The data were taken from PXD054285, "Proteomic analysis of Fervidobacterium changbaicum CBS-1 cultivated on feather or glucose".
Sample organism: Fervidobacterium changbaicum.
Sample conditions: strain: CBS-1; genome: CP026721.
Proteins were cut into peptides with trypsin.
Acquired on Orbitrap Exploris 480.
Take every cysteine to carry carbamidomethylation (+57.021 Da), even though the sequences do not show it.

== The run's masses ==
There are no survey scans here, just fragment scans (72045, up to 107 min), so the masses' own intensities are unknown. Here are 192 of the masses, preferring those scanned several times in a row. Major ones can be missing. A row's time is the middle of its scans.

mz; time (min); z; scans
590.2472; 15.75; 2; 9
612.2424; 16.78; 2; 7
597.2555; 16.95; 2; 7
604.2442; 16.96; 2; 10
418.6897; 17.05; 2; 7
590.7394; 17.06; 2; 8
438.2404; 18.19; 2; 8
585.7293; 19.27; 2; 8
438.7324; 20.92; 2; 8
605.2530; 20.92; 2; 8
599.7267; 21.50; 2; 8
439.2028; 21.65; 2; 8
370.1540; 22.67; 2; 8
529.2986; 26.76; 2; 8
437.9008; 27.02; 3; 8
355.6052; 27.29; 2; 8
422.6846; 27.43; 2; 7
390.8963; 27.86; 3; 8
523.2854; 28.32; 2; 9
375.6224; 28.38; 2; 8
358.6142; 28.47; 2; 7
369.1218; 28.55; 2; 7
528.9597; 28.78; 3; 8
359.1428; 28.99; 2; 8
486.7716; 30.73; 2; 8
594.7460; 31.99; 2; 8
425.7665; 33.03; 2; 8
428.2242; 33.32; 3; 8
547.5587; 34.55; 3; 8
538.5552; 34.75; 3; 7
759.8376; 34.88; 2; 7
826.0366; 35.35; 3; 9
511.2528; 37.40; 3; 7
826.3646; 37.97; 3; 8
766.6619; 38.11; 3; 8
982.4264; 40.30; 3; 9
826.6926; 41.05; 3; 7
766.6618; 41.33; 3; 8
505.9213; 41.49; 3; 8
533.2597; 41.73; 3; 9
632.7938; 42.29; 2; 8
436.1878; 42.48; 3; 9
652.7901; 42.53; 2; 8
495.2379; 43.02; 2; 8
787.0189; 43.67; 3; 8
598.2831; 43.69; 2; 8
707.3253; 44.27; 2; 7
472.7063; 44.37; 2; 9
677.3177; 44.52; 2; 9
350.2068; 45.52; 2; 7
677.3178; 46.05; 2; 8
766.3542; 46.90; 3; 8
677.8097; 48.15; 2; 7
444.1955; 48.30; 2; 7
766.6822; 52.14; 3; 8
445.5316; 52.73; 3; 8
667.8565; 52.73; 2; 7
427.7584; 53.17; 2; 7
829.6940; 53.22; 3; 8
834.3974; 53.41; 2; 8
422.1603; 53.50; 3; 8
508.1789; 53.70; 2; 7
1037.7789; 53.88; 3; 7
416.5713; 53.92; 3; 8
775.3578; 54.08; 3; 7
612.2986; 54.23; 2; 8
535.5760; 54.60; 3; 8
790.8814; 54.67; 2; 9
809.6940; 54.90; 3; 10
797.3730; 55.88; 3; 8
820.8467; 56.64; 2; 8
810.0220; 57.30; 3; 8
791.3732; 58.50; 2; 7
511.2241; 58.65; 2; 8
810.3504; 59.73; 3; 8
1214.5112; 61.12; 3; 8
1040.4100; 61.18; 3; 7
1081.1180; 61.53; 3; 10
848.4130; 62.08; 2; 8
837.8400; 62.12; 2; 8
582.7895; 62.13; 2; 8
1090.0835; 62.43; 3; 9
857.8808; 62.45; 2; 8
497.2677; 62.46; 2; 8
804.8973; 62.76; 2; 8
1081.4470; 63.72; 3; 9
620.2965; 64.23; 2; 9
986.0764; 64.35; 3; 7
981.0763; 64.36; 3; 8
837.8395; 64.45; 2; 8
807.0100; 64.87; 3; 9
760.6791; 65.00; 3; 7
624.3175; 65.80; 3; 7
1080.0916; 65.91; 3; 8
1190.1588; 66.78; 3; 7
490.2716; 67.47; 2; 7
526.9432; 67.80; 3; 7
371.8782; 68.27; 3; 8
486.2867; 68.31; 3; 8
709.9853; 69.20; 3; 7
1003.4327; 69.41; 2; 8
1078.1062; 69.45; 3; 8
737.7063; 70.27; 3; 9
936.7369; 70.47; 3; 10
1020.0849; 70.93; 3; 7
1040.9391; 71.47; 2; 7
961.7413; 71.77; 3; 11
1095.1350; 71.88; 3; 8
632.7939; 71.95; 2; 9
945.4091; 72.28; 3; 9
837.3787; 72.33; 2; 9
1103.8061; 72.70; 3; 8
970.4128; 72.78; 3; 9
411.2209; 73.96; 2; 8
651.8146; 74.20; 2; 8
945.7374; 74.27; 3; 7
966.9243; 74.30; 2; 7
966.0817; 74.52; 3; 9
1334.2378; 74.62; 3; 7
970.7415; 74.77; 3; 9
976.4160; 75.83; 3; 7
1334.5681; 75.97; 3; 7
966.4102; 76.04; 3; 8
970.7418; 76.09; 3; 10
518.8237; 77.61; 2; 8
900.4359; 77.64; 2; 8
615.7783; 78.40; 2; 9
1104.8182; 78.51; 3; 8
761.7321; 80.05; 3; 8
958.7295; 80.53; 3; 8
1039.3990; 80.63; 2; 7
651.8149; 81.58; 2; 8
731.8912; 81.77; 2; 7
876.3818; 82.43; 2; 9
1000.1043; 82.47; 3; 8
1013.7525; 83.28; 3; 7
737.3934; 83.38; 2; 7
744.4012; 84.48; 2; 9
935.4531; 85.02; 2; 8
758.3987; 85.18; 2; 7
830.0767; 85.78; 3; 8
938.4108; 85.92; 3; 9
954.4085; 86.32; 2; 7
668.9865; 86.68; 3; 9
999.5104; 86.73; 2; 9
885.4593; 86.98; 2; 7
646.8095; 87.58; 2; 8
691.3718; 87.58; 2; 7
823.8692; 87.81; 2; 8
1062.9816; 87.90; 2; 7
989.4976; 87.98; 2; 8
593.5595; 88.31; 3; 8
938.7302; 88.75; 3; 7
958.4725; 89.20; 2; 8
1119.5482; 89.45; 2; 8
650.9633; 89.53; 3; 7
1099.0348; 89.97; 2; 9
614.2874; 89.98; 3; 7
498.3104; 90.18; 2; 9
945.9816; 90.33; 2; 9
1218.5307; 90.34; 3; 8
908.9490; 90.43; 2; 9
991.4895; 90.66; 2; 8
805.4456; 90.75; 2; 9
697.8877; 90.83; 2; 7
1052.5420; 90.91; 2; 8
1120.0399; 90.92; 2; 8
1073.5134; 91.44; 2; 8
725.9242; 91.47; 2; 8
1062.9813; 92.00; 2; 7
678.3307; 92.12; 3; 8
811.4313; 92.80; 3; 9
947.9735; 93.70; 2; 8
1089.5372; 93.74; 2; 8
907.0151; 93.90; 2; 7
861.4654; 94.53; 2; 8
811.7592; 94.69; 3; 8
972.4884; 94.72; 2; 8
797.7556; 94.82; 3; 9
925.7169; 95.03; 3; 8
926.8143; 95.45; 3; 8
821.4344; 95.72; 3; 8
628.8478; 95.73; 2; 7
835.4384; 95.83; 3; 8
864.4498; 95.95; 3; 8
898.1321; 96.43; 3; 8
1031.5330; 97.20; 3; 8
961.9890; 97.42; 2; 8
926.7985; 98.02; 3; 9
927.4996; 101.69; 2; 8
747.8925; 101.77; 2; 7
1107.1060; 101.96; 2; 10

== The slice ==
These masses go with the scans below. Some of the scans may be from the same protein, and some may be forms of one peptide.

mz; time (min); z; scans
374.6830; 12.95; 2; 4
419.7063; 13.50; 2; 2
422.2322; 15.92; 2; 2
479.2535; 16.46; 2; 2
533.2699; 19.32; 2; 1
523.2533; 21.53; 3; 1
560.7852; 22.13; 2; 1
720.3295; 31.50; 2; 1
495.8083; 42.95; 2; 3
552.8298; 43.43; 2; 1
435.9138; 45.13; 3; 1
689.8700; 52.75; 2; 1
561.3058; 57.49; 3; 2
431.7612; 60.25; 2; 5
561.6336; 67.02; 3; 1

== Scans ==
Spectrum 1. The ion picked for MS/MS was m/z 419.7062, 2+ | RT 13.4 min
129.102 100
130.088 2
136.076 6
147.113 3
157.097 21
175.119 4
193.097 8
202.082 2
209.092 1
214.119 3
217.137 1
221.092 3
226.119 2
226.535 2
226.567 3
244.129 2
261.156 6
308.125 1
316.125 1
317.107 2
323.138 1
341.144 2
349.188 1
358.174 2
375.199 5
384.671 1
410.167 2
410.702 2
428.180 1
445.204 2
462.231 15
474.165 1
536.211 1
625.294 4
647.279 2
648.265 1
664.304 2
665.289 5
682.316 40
Candidate peptides: {"GVGYSNNK": "very high, 99%"}
Source protein: Ig-like domain (Group 3) (CBS1_04245, A0ABX5QRR5)
Fragment assignments:
- 129.102: a2
- 130.088: y1-17
- 136.076: immonium Y
- 147.113: y1
- 157.097: b2
- 193.097: GY-28 internal
- 202.082: SN internal
- 214.119: b3
- 221.092: GY internal
- 244.129: y2-17
- 261.156: y2
- 308.125: GYS internal
- 316.125: SNN internal
- 358.174: y3-17
- 375.199: y3
- 410.702: precursor-18(2+)
- 445.204: y4-17
- 462.231: y4
- 625.294: y5
- 664.304: y6-18
- 665.289: y6-17
- 682.316: y6

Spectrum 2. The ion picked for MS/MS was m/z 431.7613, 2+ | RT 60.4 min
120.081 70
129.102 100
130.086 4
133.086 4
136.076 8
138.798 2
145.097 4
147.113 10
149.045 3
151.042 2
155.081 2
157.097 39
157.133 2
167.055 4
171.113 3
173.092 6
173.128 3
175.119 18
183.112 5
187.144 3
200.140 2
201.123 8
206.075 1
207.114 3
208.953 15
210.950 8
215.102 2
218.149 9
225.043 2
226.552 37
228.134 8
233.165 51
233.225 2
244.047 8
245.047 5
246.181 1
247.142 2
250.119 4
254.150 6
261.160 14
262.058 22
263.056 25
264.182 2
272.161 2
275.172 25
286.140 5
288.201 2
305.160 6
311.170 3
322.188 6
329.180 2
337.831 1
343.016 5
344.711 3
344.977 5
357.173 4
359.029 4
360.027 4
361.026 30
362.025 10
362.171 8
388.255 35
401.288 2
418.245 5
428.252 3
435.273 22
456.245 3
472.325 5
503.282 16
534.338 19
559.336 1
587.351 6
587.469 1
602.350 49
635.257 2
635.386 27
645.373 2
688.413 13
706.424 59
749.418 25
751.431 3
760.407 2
Candidate peptides: {"GVATVLFR": "very high, 99%"}
Source protein: Ig-like domain (Group 3) (CBS1_04245, A0ABX5QRR5)
Fragment assignments:
- 120.081: immonium F
- 129.102: a2
- 145.097: AT-28 internal
- 155.081: AT-18 internal
- 157.097: b2
- 171.113: VA internal
- 173.092: AT internal
- 173.128: TV-28 internal
- 175.119: y1
- 183.112: TV-18 internal
- 200.140: a3
- 201.123: TV internal
- 228.134: b3
- 233.165: LF-28 internal
- 254.150: VAT-18 internal
- 261.160: LF internal
- 272.161: VAT internal
- 305.160: y2-17
- 311.170: b4-18
- 322.188: y2
- 329.180: b4
- 344.711: y6-18(2+)
- 418.245: y3-17
- 428.252: b5
- 435.273: y3
- 534.338: y4
- 635.386: y5
- 706.424: y6

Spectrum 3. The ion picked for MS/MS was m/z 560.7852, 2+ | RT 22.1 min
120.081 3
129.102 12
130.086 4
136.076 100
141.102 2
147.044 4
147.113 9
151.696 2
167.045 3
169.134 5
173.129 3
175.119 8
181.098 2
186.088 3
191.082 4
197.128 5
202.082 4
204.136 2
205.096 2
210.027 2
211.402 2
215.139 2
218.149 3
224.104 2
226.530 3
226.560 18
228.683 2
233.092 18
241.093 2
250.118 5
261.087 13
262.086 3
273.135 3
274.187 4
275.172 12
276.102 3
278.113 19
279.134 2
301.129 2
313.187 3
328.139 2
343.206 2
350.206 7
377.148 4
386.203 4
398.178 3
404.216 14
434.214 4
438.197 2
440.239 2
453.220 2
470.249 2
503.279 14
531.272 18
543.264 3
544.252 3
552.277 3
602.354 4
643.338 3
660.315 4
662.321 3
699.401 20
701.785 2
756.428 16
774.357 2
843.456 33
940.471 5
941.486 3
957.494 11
Candidate peptides: {"YNSGPVVEGAK": "very high, 99%"}
Source protein: Ig-like domain (Group 3) (CBS1_04245, A0ABX5QRR5)
Fragment assignments:
- 129.102: y1-18
- 130.086: y1-17
- 136.076: immonium Y
- 147.113: y1
- 169.134: PV-28 internal
- 197.128: PV internal
- 202.082: NS internal
- 218.149: y2
- 250.118: a2
- 261.087: b2-17
- 275.172: y3
- 278.113: b2
- 350.206: y7(2+)
- 386.203: y4-18
- 404.216: y4
- 470.249: y10-18(2+)
- 503.279: y5
- 552.277: precursor-17(2+)
- 602.354: y6
- 699.401: y7
- 756.428: y8
- 843.456: y9
- 940.471: y10-17
- 957.494: y10

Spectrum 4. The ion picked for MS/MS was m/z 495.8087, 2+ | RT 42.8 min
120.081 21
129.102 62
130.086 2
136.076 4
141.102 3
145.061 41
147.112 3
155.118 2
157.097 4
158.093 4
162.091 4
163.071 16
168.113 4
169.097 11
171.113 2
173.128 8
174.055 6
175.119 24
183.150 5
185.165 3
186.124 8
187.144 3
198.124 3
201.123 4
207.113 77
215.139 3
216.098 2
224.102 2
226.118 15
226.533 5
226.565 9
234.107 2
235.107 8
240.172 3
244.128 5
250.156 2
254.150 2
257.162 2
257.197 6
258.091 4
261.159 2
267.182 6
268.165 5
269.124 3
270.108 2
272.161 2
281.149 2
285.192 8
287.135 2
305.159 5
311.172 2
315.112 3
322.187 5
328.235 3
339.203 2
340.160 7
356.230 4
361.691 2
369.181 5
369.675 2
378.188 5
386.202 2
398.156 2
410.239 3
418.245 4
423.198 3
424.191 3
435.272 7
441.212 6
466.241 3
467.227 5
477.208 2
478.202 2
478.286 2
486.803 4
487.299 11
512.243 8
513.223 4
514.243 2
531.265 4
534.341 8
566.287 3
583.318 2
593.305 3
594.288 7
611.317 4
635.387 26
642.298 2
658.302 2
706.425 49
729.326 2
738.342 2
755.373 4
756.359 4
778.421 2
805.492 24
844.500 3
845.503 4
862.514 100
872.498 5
Against scan 2, this peptide measures about 128.09 Da heavier. Recurring here: scan 2's y1, y2, y3, y4, y5 and y6. Moved by the same mass: that scan's b2 to 285.192 (b3 here), b3 to 356.230 (b4 here).
Candidate peptides: {"KGVATVLFR": "very high, 99%"}
Source protein: Ig-like domain (Group 3) (CBS1_04245, A0ABX5QRR5)
Fragment assignments:
- 120.081: immonium F
- 129.102: GV-28 internal
- 157.097: GV internal
- 158.093: y1-17
- 168.113: b2-18
- 169.097: b2-17
- 171.113: VA internal
- 173.128: TV-28 internal
- 175.119: y1
- 186.124: b2
- 201.123: TV internal
- 254.150: VAT-18 internal
- 257.197: a3
- 261.159: LF internal
- 267.182: b3-18
- 268.165: b3-17
- 272.161: VAT internal
- 285.192: b3
- 305.159: y2-17
- 322.187: y2
- 328.235: a4
- 339.203: b4-17
- 356.230: b4
- 418.245: y3-17
- 435.272: y3
- 486.803: precursor-18(2+)
- 487.299: precursor-17(2+)
- 534.341: y4
- 635.387: y5
- 706.425: y6
- 805.492: y7
- 844.500: y8-18
- 862.514: y8

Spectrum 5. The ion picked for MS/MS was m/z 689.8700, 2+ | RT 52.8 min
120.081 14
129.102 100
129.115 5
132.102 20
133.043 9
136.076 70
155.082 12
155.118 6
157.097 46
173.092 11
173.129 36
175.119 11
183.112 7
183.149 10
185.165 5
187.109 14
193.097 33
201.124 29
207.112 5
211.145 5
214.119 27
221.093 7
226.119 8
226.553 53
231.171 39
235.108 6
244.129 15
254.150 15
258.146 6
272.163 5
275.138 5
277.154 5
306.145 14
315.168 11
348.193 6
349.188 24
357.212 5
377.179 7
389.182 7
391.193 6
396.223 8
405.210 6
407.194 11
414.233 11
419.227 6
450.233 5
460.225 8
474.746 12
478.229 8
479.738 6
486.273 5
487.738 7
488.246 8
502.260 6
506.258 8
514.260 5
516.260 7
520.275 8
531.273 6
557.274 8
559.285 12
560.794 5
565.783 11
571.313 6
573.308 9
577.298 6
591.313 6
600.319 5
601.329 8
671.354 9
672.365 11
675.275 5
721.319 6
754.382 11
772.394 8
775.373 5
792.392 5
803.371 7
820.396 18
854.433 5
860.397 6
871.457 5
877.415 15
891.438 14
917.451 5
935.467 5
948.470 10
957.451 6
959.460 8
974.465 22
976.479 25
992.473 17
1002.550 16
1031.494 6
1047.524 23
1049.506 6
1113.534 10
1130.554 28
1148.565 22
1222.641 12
Compared with scan 1, the neutral mass is about 540.33 Da heavier. Shared peaks include scan 1's b2 and b3. Shifted by that mass: that scan's y4 to 1002.550 (y10 here), y6 to 1222.641 (y12 here).
Candidate peptides: {"GVGYSNNKGVATVL": "very high, 99%"}
Source protein: Ig-like domain (Group 3) (CBS1_04245, A0ABX5QRR5)
Fragment assignments:
- 129.102: a2
- 132.102: y1
- 136.076: immonium Y
- 157.097: b2
- 214.119: b3
- 231.171: y2
- 254.150: VAT-18 internal
- 272.163: VAT internal
- 349.188: a4
- 377.179: b4
- 407.194: VGYS internal
- 479.738: b10-18(2+)
- 565.783: b12-18(2+)
- 675.275: b7-17
- 803.371: b8-17
- 820.396: b8
- 860.397: b9-17
- 877.415: b9
- 959.460: b10-17
- 976.479: b10
- 1002.550: y10
- 1047.524: b11
- 1130.554: b12-18
- 1148.565: b12
- 1222.641: y12

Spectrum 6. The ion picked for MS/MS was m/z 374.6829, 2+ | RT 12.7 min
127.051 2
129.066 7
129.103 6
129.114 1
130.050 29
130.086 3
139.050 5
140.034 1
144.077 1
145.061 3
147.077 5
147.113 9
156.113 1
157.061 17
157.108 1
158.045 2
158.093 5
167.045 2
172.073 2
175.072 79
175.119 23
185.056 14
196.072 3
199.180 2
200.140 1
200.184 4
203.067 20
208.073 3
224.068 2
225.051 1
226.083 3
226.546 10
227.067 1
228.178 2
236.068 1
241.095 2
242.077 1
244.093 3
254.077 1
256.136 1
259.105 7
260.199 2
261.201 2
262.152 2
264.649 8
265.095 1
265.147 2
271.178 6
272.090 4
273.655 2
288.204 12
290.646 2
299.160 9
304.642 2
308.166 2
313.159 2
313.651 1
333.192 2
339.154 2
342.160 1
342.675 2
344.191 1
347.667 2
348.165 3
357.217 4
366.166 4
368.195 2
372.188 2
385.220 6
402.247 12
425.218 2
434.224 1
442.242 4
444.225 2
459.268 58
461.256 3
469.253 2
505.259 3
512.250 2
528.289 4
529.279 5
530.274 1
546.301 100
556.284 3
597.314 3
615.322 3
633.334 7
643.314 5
Candidate peptides: {"DSSGNLR": "very high, 99%"}
Source protein: Ig-like domain (Group 3) (CBS1_04245, A0ABX5QRR5)
Fragment assignments:
- 127.051: SG-18 internal
- 129.114: immonium R
- 144.077: GN-28 internal
- 145.061: SG internal
- 157.108: y1-18
- 158.093: y1-17
- 172.073: GN internal
- 175.072: a2
- 175.119: y1
- 185.056: b2-18
- 203.067: b2
- 241.095: SGN-18 internal
- 259.105: SGN internal
- 264.649: y5-18(2+)
- 271.178: y2-17
- 272.090: b3-18
- 273.655: y5(2+)
- 288.204: y2
- 308.166: y6-18(2+)
- 372.188: SGNL internal
- 385.220: y3-17
- 402.247: y3
- 442.242: y4-17
- 459.268: y4
- 528.289: y5-18
- 529.279: y5-17
- 546.301: y5
- 615.322: y6-18
- 633.334: y6

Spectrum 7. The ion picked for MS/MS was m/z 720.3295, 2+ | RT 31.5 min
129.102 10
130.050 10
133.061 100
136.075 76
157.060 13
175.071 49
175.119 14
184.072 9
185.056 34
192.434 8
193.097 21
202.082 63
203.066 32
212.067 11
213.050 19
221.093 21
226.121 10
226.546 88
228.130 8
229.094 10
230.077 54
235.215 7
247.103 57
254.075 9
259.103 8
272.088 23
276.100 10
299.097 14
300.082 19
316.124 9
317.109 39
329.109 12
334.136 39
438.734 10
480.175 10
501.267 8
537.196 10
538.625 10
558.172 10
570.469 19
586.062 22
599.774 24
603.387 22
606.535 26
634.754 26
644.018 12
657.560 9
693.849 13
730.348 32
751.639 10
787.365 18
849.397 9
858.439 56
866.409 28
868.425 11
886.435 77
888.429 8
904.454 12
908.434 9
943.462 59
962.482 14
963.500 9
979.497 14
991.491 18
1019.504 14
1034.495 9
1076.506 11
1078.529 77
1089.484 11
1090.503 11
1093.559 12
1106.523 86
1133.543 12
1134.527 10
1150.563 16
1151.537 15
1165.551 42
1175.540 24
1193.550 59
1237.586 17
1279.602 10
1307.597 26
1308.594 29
Relative to scan 6, the neutral mass is about 691.29 Da heavier. Recurring here: that scan's b2. Moved by the same mass: scan 6's y1 to 866.409 (y8 here), y2 to 979.497 (y9 here), y4 to 1150.563 (y11 here), y5 to 1237.586 (y12 here).
Candidate peptides: {"DSSGNLRGVGYSNN": "very high, 99%"}
Source protein: Ig-like domain (Group 3) (CBS1_04245, A0ABX5QRR5)
Fragment assignments:
- 133.061: y1
- 136.075: immonium Y
- 175.071: a2
- 184.072: SN-18 internal
- 185.056: b2-18
- 193.097: GY-28 internal
- 202.082: SN internal
- 203.066: b2
- 221.093: GY internal
- 229.094: y2-18
- 230.077: y2-17
- 247.103: y2
- 259.103: SGN internal
- 272.088: b3-18
- 316.124: y3-18
- 317.109: y3-17
- 329.109: b4-18
- 334.136: y3
- 480.175: y4-17
- 537.196: y5-17
- 730.348: b7
- 787.365: b8
- 849.397: y8-17
- 858.439: a9
- 866.409: y8
- 868.425: b9-18
- 886.435: b9
- 943.462: b10
- 962.482: y9-17
- 979.497: y9
- 1076.506: y10-17
- 1078.529: a11
- 1089.484: b11-17
- 1106.523: b11
- 1133.543: y11-17
- 1150.563: y11
- 1175.540: b12-18
- 1193.550: b12
- 1237.586: y12
- 1279.602: a13
- 1307.597: b13
- 1308.594: b13+i

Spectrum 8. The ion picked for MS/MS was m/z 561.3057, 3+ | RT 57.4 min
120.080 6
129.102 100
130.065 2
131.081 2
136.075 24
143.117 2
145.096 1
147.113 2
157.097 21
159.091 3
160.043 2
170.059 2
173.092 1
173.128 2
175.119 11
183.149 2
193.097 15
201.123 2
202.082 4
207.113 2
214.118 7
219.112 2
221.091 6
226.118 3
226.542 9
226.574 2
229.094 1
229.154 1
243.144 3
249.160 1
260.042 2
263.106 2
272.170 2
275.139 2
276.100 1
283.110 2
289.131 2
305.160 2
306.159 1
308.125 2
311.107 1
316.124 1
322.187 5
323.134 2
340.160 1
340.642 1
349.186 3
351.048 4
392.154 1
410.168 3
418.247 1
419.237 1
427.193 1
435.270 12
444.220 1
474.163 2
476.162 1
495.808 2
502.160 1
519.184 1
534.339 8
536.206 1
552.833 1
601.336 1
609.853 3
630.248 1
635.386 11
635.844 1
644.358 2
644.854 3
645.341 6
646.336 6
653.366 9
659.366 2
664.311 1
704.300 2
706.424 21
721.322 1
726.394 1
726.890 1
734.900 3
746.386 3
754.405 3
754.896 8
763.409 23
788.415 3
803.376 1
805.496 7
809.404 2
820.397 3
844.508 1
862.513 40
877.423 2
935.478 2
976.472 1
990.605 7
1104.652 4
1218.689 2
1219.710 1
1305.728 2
Compared with scan 5, the neutral mass is about 303.17 Da heavier. Recurring here: that scan's b2, b3, b8, b9 and b10. Shifted by that mass: scan 5's y1 to 435.270 (y3 here), y2 to 534.339 (y4 here), y10 to 1305.728 (y12 here).
Candidate peptides: {"GVGYSNNKGVATVLFR": "very high, 99%"}
Source protein: Ig-like domain (Group 3) (CBS1_04245, A0ABX5QRR5)
Fragment assignments:
- 120.080: immonium F
- 129.102: a2
- 136.075: immonium Y
- 145.096: AT-28 internal
- 157.097: b2
- 173.092: AT internal
- 173.128: TV-28 internal
- 175.119: y1
- 193.097: GY-28 internal
- 201.123: TV internal
- 202.082: SN internal
- 214.118: b3
- 221.091: GY internal
- 229.094: NN internal
- 243.144: NK internal
- 305.160: y2-17
- 308.125: GYS internal
- 316.124: SNN internal
- 322.187: y2
- 418.247: y3-17
- 435.270: y3
- 444.220: SNNK internal
- 495.808: y9(2+)
- 534.339: y4
- 552.833: y10(2+)
- 601.336: y11-17(2+)
- 609.853: y11(2+)
- 635.386: y5
- 644.358: y12-18(2+)
- 644.854: y12-17(2+)
- 653.366: y12(2+)
- 706.424: y6
- 726.394: y13-17(2+)
- 726.890: y13-17(2+)+i
- 734.900: y13(2+)
- 754.405: b15(2+)
- 754.896: y14-17(2+)
- 763.409: y14(2+)
- 803.376: b8-17
- 805.496: y7
- 820.397: b8
- 844.508: y8-18
- 862.513: y8
- 877.423: b9
- 976.472: b10
- 990.605: y9
- 1104.652: y10
- 1218.689: y11
- 1305.728: y12

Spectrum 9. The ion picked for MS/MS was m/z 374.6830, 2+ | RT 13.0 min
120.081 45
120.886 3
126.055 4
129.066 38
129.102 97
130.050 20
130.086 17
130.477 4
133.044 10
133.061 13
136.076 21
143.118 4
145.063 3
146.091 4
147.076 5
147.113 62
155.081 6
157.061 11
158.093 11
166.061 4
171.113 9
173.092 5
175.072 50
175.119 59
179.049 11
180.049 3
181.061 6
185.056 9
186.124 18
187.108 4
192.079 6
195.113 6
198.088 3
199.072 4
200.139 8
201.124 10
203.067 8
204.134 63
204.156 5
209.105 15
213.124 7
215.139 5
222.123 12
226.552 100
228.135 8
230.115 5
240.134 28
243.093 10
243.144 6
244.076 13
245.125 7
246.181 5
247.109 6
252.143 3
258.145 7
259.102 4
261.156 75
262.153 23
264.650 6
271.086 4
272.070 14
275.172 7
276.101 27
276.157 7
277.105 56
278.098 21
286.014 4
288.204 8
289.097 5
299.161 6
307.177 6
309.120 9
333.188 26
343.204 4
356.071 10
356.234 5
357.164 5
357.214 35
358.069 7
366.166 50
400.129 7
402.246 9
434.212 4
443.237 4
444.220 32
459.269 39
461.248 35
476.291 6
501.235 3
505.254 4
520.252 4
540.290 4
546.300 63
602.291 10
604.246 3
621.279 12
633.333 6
The same precursor as scan 6 and at about the same time. The peaks in common include scan 6's b2, y1, y2, y3, y4, y5 and y6.
Candidate peptides: {"DSSGNLR": "very high, 99%"}
Source protein: Ig-like domain (Group 3) (CBS1_04245, A0ABX5QRR5)
Fragment assignments:
- 158.093: y1-17
- 175.072: a2
- 175.119: y1
- 185.056: b2-18
- 203.067: b2
- 259.102: SGN internal
- 264.650: y5-18(2+)
- 288.204: y2
- 366.166: precursor-17(2+)
- 402.246: y3
- 459.269: y4
- 546.300: y5
- 633.333: y6

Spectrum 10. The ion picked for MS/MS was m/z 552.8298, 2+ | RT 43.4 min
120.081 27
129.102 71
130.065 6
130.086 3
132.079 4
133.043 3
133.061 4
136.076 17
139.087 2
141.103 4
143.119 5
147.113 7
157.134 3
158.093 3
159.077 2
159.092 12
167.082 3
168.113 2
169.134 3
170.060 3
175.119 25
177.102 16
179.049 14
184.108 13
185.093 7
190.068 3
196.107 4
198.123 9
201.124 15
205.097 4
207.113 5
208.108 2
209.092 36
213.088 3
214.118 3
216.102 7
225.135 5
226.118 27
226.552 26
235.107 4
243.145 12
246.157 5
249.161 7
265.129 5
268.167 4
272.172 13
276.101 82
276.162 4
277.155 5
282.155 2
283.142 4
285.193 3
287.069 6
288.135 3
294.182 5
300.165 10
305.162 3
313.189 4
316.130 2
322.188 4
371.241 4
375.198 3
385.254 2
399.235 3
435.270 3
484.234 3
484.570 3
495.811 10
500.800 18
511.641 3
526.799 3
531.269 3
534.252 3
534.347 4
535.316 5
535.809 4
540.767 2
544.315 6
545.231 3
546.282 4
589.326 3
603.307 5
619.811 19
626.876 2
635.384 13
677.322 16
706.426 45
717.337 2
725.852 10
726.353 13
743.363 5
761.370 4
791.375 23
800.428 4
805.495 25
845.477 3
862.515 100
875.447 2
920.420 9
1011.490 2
Relative to scan 4, this peptide measures about 114.04 Da heavier. Shared peaks include that scan's y1, y2, y3, y4, y5, y6, y7 and y8. Shifted by that mass: that scan's b2 to 300.165 (b3 here), b3 to 399.235 (b4 here).
Candidate peptides: {"NKGVATVLFR": "very high, 99%"}
Source protein: Ig-like domain (Group 3) (CBS1_04245, A0ABX5QRR5)
Fragment assignments:
- 120.081: immonium F
- 158.093: y1-17
- 175.119: y1
- 225.135: b2-18
- 226.118: b2-17
- 243.145: b2
- 272.172: a3
- 277.155: b6-18(2+)
- 282.155: b3-18
- 283.142: b3-17
- 285.193: KGV internal
- 300.165: b3
- 305.162: y2-17
- 322.188: y2
- 371.241: a4
- 399.235: b4
- 435.270: y3
- 495.811: y9(2+)
- 534.347: y4
- 544.315: precursor-17(2+)
- 635.384: y5
- 706.426: y6
- 805.495: y7
- 845.477: y8-17
- 862.515: y8

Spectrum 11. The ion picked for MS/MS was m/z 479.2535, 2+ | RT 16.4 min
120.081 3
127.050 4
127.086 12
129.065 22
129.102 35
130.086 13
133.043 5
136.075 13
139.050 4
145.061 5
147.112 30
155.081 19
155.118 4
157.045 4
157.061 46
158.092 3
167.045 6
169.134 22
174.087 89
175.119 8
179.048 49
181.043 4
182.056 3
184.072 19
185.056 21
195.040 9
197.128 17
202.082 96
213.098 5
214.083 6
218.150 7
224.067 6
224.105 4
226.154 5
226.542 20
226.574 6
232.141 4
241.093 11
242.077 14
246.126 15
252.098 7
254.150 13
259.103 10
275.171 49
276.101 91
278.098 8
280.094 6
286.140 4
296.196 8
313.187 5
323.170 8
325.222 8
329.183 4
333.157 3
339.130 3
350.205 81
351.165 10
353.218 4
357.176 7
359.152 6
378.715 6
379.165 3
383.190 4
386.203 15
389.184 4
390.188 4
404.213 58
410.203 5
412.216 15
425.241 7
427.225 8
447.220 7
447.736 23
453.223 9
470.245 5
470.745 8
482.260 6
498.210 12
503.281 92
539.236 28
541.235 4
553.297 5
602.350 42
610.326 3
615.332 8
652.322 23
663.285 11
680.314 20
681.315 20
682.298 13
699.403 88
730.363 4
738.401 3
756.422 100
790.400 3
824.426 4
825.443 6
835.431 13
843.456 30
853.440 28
Relative to scan 3, the neutral mass is about 163.06 Da lighter. The peaks in common include that scan's y3, y4, y5, y6, y7, y7(2+), y8 and y9.
Candidate peptides: {"NSGPVVEGAK": "very high, 99%"}
Source protein: Ig-like domain (Group 3) (CBS1_04245, A0ABX5QRR5)
Fragment assignments:
- 127.050: SG-18 internal
- 127.086: GP-28 internal
- 129.065: GA internal
- 129.102: y1-18
- 130.086: y1-17
- 145.061: SG internal
- 147.112: y1
- 155.081: GP internal
- 169.134: PV-28 internal
- 174.087: a2
- 184.072: b2-18
- 185.056: b2-17
- 197.128: PV internal
- 202.082: b2
- 218.150: y2
- 241.093: b3-18
- 242.077: b3-17
- 254.150: GPV internal
- 259.103: b3
- 275.171: y3
- 286.140: VEG internal
- 296.196: PVV internal
- 339.130: b4-17
- 350.205: y7(2+)
- 353.218: GPVV internal
- 357.176: VEGA internal
- 378.715: y8(2+)
- 386.203: y4-18
- 404.213: y4
- 425.241: PVVE internal
- 470.245: precursor-18(2+)
- 482.260: PVVEG internal
- 503.281: y5
- 553.297: PVVEGA internal
- 602.350: y6
- 699.403: y7
- 756.422: y8
- 825.443: y9-18
- 843.456: y9

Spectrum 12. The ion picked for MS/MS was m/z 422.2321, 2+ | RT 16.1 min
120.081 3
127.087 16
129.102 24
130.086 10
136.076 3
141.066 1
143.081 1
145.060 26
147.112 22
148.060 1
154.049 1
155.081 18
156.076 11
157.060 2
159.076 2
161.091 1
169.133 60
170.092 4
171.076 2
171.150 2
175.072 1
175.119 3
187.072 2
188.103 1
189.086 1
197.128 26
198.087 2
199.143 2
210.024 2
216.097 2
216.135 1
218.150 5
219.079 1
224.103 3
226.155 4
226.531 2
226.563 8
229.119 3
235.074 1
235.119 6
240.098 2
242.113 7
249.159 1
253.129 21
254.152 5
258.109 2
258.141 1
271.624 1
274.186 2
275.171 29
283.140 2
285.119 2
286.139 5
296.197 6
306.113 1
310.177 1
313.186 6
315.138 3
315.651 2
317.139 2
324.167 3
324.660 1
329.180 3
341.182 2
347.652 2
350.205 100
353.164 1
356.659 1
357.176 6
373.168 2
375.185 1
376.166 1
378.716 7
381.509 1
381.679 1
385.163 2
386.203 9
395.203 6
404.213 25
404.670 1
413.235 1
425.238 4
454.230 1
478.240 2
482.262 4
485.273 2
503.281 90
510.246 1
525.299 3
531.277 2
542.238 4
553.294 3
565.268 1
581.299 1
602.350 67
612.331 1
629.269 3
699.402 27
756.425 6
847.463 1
Against scan 11, the neutral mass is about 114.04 Da lighter. The peaks in common include that scan's y3, y4, y5, y6, y7, y7(2+), y8 and y8(2+). Moved by the same mass: scan 11's b3 to 145.060 (b2 here).
Candidate peptides: {"SGPVVEGAK": "very high, 99%"}
Source protein: Ig-like domain (Group 3) (CBS1_04245, A0ABX5QRR5)
Fragment assignments:
- 127.087: GP-28 internal
- 129.102: y1-18
- 130.086: y1-17
- 145.060: b2
- 147.112: y1
- 155.081: GP internal
- 159.076: EG-28 internal
- 169.133: PV-28 internal
- 171.150: VV-28 internal
- 187.072: EG internal
- 197.128: PV internal
- 199.143: VV internal
- 218.150: y2
- 224.103: b3-18
- 229.119: VE internal
- 240.098: EGA-18 internal
- 242.113: b3
- 258.109: EGA internal
- 258.141: y3-17
- 275.171: y3
- 286.139: VEG internal
- 296.197: PVV internal
- 313.186: a4
- 341.182: b4
- 350.205: y7(2+)
- 357.176: VEGA internal
- 378.716: y8(2+)
- 386.203: y4-18
- 404.213: y4
- 425.238: PVVE internal
- 482.262: PVVEG internal
- 485.273: y5-18
- 503.281: y5
- 553.294: PVVEGA internal
- 602.350: y6
- 699.402: y7
- 756.425: y8

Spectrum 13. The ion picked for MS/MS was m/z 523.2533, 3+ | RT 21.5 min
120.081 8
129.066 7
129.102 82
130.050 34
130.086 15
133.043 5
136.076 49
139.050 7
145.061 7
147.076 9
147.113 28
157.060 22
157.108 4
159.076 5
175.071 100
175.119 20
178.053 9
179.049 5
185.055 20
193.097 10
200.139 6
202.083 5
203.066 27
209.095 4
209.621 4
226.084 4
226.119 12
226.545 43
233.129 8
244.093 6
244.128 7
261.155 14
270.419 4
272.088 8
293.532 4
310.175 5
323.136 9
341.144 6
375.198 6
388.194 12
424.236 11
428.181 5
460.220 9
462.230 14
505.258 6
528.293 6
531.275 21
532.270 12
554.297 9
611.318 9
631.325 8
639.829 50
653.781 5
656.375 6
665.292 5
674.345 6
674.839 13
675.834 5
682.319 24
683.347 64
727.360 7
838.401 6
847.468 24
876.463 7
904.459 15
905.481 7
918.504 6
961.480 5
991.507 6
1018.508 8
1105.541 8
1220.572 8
Compared with scan 7, the neutral mass is about 128.09 Da heavier. The peaks in common include scan 7's b2. Moved by the same mass: scan 7's y1 to 261.155 (y2 here), y2 to 375.198 (y3 here), y3 to 462.230 (y4 here).
Candidate peptides: {"DSSGNLRGVGYSNNK": "very high, 99%"}
Source protein: Ig-like domain (Group 3) (CBS1_04245, A0ABX5QRR5)
Fragment assignments:
- 129.102: y1-18
- 130.086: y1-17
- 136.076: immonium Y
- 145.061: SG internal
- 147.113: y1
- 175.071: a2
- 185.055: b2-18
- 202.083: SN internal
- 203.066: b2
- 244.128: y2-17
- 261.155: y2
- 272.088: b3-18
- 375.198: y3
- 462.230: y4
- 554.297: y10(2+)
- 611.318: y11(2+)
- 631.325: y12-17(2+)
- 639.829: y12(2+)
- 665.292: y6-17
- 674.345: y13-18(2+)
- 674.839: y13-17(2+)
- 682.319: y6
- 683.347: y13(2+)
- 838.401: y8

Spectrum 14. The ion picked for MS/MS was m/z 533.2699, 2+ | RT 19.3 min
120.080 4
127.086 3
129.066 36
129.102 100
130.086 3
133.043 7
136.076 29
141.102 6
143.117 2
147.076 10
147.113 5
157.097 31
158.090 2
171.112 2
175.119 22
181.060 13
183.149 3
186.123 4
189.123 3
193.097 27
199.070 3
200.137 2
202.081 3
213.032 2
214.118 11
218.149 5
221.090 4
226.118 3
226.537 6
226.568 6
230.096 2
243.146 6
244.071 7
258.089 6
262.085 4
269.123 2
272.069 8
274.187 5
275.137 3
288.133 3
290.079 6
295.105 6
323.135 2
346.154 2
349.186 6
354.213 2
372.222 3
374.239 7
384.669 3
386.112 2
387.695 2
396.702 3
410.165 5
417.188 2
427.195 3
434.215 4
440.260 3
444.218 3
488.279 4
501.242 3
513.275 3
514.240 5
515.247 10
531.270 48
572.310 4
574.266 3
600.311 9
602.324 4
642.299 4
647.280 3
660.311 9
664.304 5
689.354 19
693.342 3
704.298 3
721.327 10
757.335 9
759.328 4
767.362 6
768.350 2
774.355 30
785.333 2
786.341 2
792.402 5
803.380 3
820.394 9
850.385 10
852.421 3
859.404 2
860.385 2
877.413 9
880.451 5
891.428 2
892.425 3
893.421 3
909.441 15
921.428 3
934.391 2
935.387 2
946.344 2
Compared with scan 1, the neutral mass is about 227.13 Da heavier. Recurring here: scan 1's b2 and b3. Moved by the same mass: that scan's y1 to 374.239 (y4 here), y2 to 488.279 (y5 here), y3 to 602.324 (y6 here), y4 to 689.354 (y7 here), y5 to 852.421 (y8 here).
Candidate peptides: {"GVGYSNNKGVA": "very high, 99%"}
Source protein: Ig-like domain (Group 3) (CBS1_04245, A0ABX5QRR5)
Fragment assignments:
- 129.102: a2
- 136.076: immonium Y
- 157.097: b2
- 171.112: y2-18
- 186.123: a3
- 189.123: y2
- 214.118: b3
- 374.239: y4
- 444.218: SNNK internal
- 488.279: y5
- 602.324: y6
- 689.354: y7
- 792.402: a8
- 820.394: b8
- 852.421: y8
- 859.404: b9-18
- 860.385: b9-17
- 877.413: b9
- 891.428: y9-18
- 909.441: y9

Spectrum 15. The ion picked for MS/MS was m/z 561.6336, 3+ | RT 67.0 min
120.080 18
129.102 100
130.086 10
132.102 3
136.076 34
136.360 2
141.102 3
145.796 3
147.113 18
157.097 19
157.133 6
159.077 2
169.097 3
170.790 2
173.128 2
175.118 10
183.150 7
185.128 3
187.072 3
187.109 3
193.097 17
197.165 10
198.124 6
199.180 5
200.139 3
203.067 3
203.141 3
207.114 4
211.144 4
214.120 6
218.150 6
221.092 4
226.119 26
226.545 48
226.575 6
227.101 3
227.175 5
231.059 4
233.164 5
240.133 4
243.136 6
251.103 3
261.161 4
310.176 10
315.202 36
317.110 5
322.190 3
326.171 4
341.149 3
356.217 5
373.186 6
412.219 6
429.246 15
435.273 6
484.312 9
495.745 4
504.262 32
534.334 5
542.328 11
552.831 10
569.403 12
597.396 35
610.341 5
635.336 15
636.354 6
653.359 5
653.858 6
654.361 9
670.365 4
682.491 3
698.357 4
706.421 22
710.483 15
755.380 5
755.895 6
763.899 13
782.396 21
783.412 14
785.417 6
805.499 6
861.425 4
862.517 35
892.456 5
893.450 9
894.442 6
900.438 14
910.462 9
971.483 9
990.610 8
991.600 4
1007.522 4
Compared with scan 8, the neutral mass is about 0.98 Da heavier. Recurring here: that scan's y2, y3, y4, y6, y7, y8, y9 and y10(2+). Shifted by that mass, divided by the ion's charge: scan 8's y11(2+) to 610.341, y12(2+) to 653.858, y14(2+) to 763.899.
Candidate peptides: {"GVGYSN[Deamidated]NKGVATVLFR": "high, 90%", "GVGYSNN[Deamidated]KGVATVLFR": "very low, 5%"}
The peaks do not settle the modification site.
Source protein: Ig-like domain (Group 3) (CBS1_04245, A0ABX5QRR5)
Fragment assignments (top candidate):
- 120.080: immonium F
- 129.102: a2
- 136.076: immonium Y
- 157.097: b2
- 175.118: y1
- 214.120: b3
- 317.110: SN[Deamidated]N internal
- 322.190: y2
- 435.273: y3
- 534.334: y4
- 552.831: y10(2+)
- 610.341: y11(2+)
- 653.858: y12(2+)
- 654.361: y12(2+)+i
- 706.421: y6
- 755.380: y14-17(2+)
- 763.899: y14(2+)
- 805.499: y7
- 862.517: y8
- 990.610: y9

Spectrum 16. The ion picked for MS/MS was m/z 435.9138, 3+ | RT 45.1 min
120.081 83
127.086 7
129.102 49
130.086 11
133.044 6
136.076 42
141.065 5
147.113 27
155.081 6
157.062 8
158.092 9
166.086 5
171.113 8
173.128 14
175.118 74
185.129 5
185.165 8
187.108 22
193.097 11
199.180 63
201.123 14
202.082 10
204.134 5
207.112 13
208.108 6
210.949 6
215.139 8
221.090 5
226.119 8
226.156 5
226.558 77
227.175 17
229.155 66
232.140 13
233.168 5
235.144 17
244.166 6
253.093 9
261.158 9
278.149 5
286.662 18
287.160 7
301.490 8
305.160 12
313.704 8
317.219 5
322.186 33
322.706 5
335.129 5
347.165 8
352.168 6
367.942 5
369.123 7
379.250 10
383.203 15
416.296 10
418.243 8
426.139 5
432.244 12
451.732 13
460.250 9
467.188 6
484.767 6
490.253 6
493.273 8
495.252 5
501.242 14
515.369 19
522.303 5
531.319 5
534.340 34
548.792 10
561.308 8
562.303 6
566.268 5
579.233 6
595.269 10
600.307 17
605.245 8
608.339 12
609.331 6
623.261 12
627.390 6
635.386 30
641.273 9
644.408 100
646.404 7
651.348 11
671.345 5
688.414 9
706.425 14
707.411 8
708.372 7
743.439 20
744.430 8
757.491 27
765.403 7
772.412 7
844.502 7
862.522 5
Against scan 10, the neutral mass is about 201.07 Da heavier. Recurring here: that scan's y1, y2, y4, y5, y6 and y8. Shifted by that mass: scan 10's b3 to 501.242 (b5 here), b4 to 600.307 (b6 here).
Candidate peptides: {"SNNKGVATVLFR": "very high, 99%"}
Source protein: Ig-like domain (Group 3) (CBS1_04245, A0ABX5QRR5)
Fragment assignments:
- 120.081: immonium F
- 158.092: y1-17
- 175.118: y1
- 202.082: b2
- 305.160: y2-17
- 322.186: y2
- 418.243: y3-17
- 501.242: b5
- 534.340: y4
- 600.307: b6
- 635.386: y5
- 671.345: b7
- 688.414: y6-18
- 706.425: y6
- 844.502: y8-18
- 862.522: y8

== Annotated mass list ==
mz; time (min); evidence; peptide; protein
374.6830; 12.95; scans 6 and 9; DSSGNLR; Ig-like domain (Group 3) (A0ABX5QRR5)
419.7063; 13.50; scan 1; GVGYSNNK; Ig-like domain (Group 3) (A0ABX5QRR5)
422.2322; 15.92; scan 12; SGPVVEGAK; Ig-like domain (Group 3) (A0ABX5QRR5)
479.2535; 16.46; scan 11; NSGPVVEGAK; Ig-like domain (Group 3) (A0ABX5QRR5)
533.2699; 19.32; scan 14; GVGYSNNKGVA; Ig-like domain (Group 3) (A0ABX5QRR5)
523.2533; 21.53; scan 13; DSSGNLRGVGYSNNK; Ig-like domain (Group 3) (A0ABX5QRR5)
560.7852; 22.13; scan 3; YNSGPVVEGAK; Ig-like domain (Group 3) (A0ABX5QRR5)
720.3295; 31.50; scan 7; DSSGNLRGVGYSNN; Ig-like domain (Group 3) (A0ABX5QRR5)
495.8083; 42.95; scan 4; KGVATVLFR; Ig-like domain (Group 3) (A0ABX5QRR5)
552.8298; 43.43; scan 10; NKGVATVLFR; Ig-like domain (Group 3) (A0ABX5QRR5)
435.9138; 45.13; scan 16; SNNKGVATVLFR; Ig-like domain (Group 3) (A0ABX5QRR5)
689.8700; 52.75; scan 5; GVGYSNNKGVATVL; Ig-like domain (Group 3) (A0ABX5QRR5)
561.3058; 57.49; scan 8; GVGYSNNKGVATVLFR; Ig-like domain (Group 3) (A0ABX5QRR5)
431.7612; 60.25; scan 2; GVATVLFR; Ig-like domain (Group 3) (A0ABX5QRR5)
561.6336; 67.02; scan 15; GVGYSN[Deamidated]NKGVATVLFR (site uncertain); Ig-like domain (Group 3) (A0ABX5QRR5)

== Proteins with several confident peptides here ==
- Scans 1, 2, 3, 4, 5, 6, 7, 8, 9, 10, 11, 12, 13, 14, 15 and 16: 14 peptides of Ig-like domain (Group 3) (CBS1_04245, A0ABX5QRR5). These scans cover residues 127-137 and 142-164 of its 656 residues.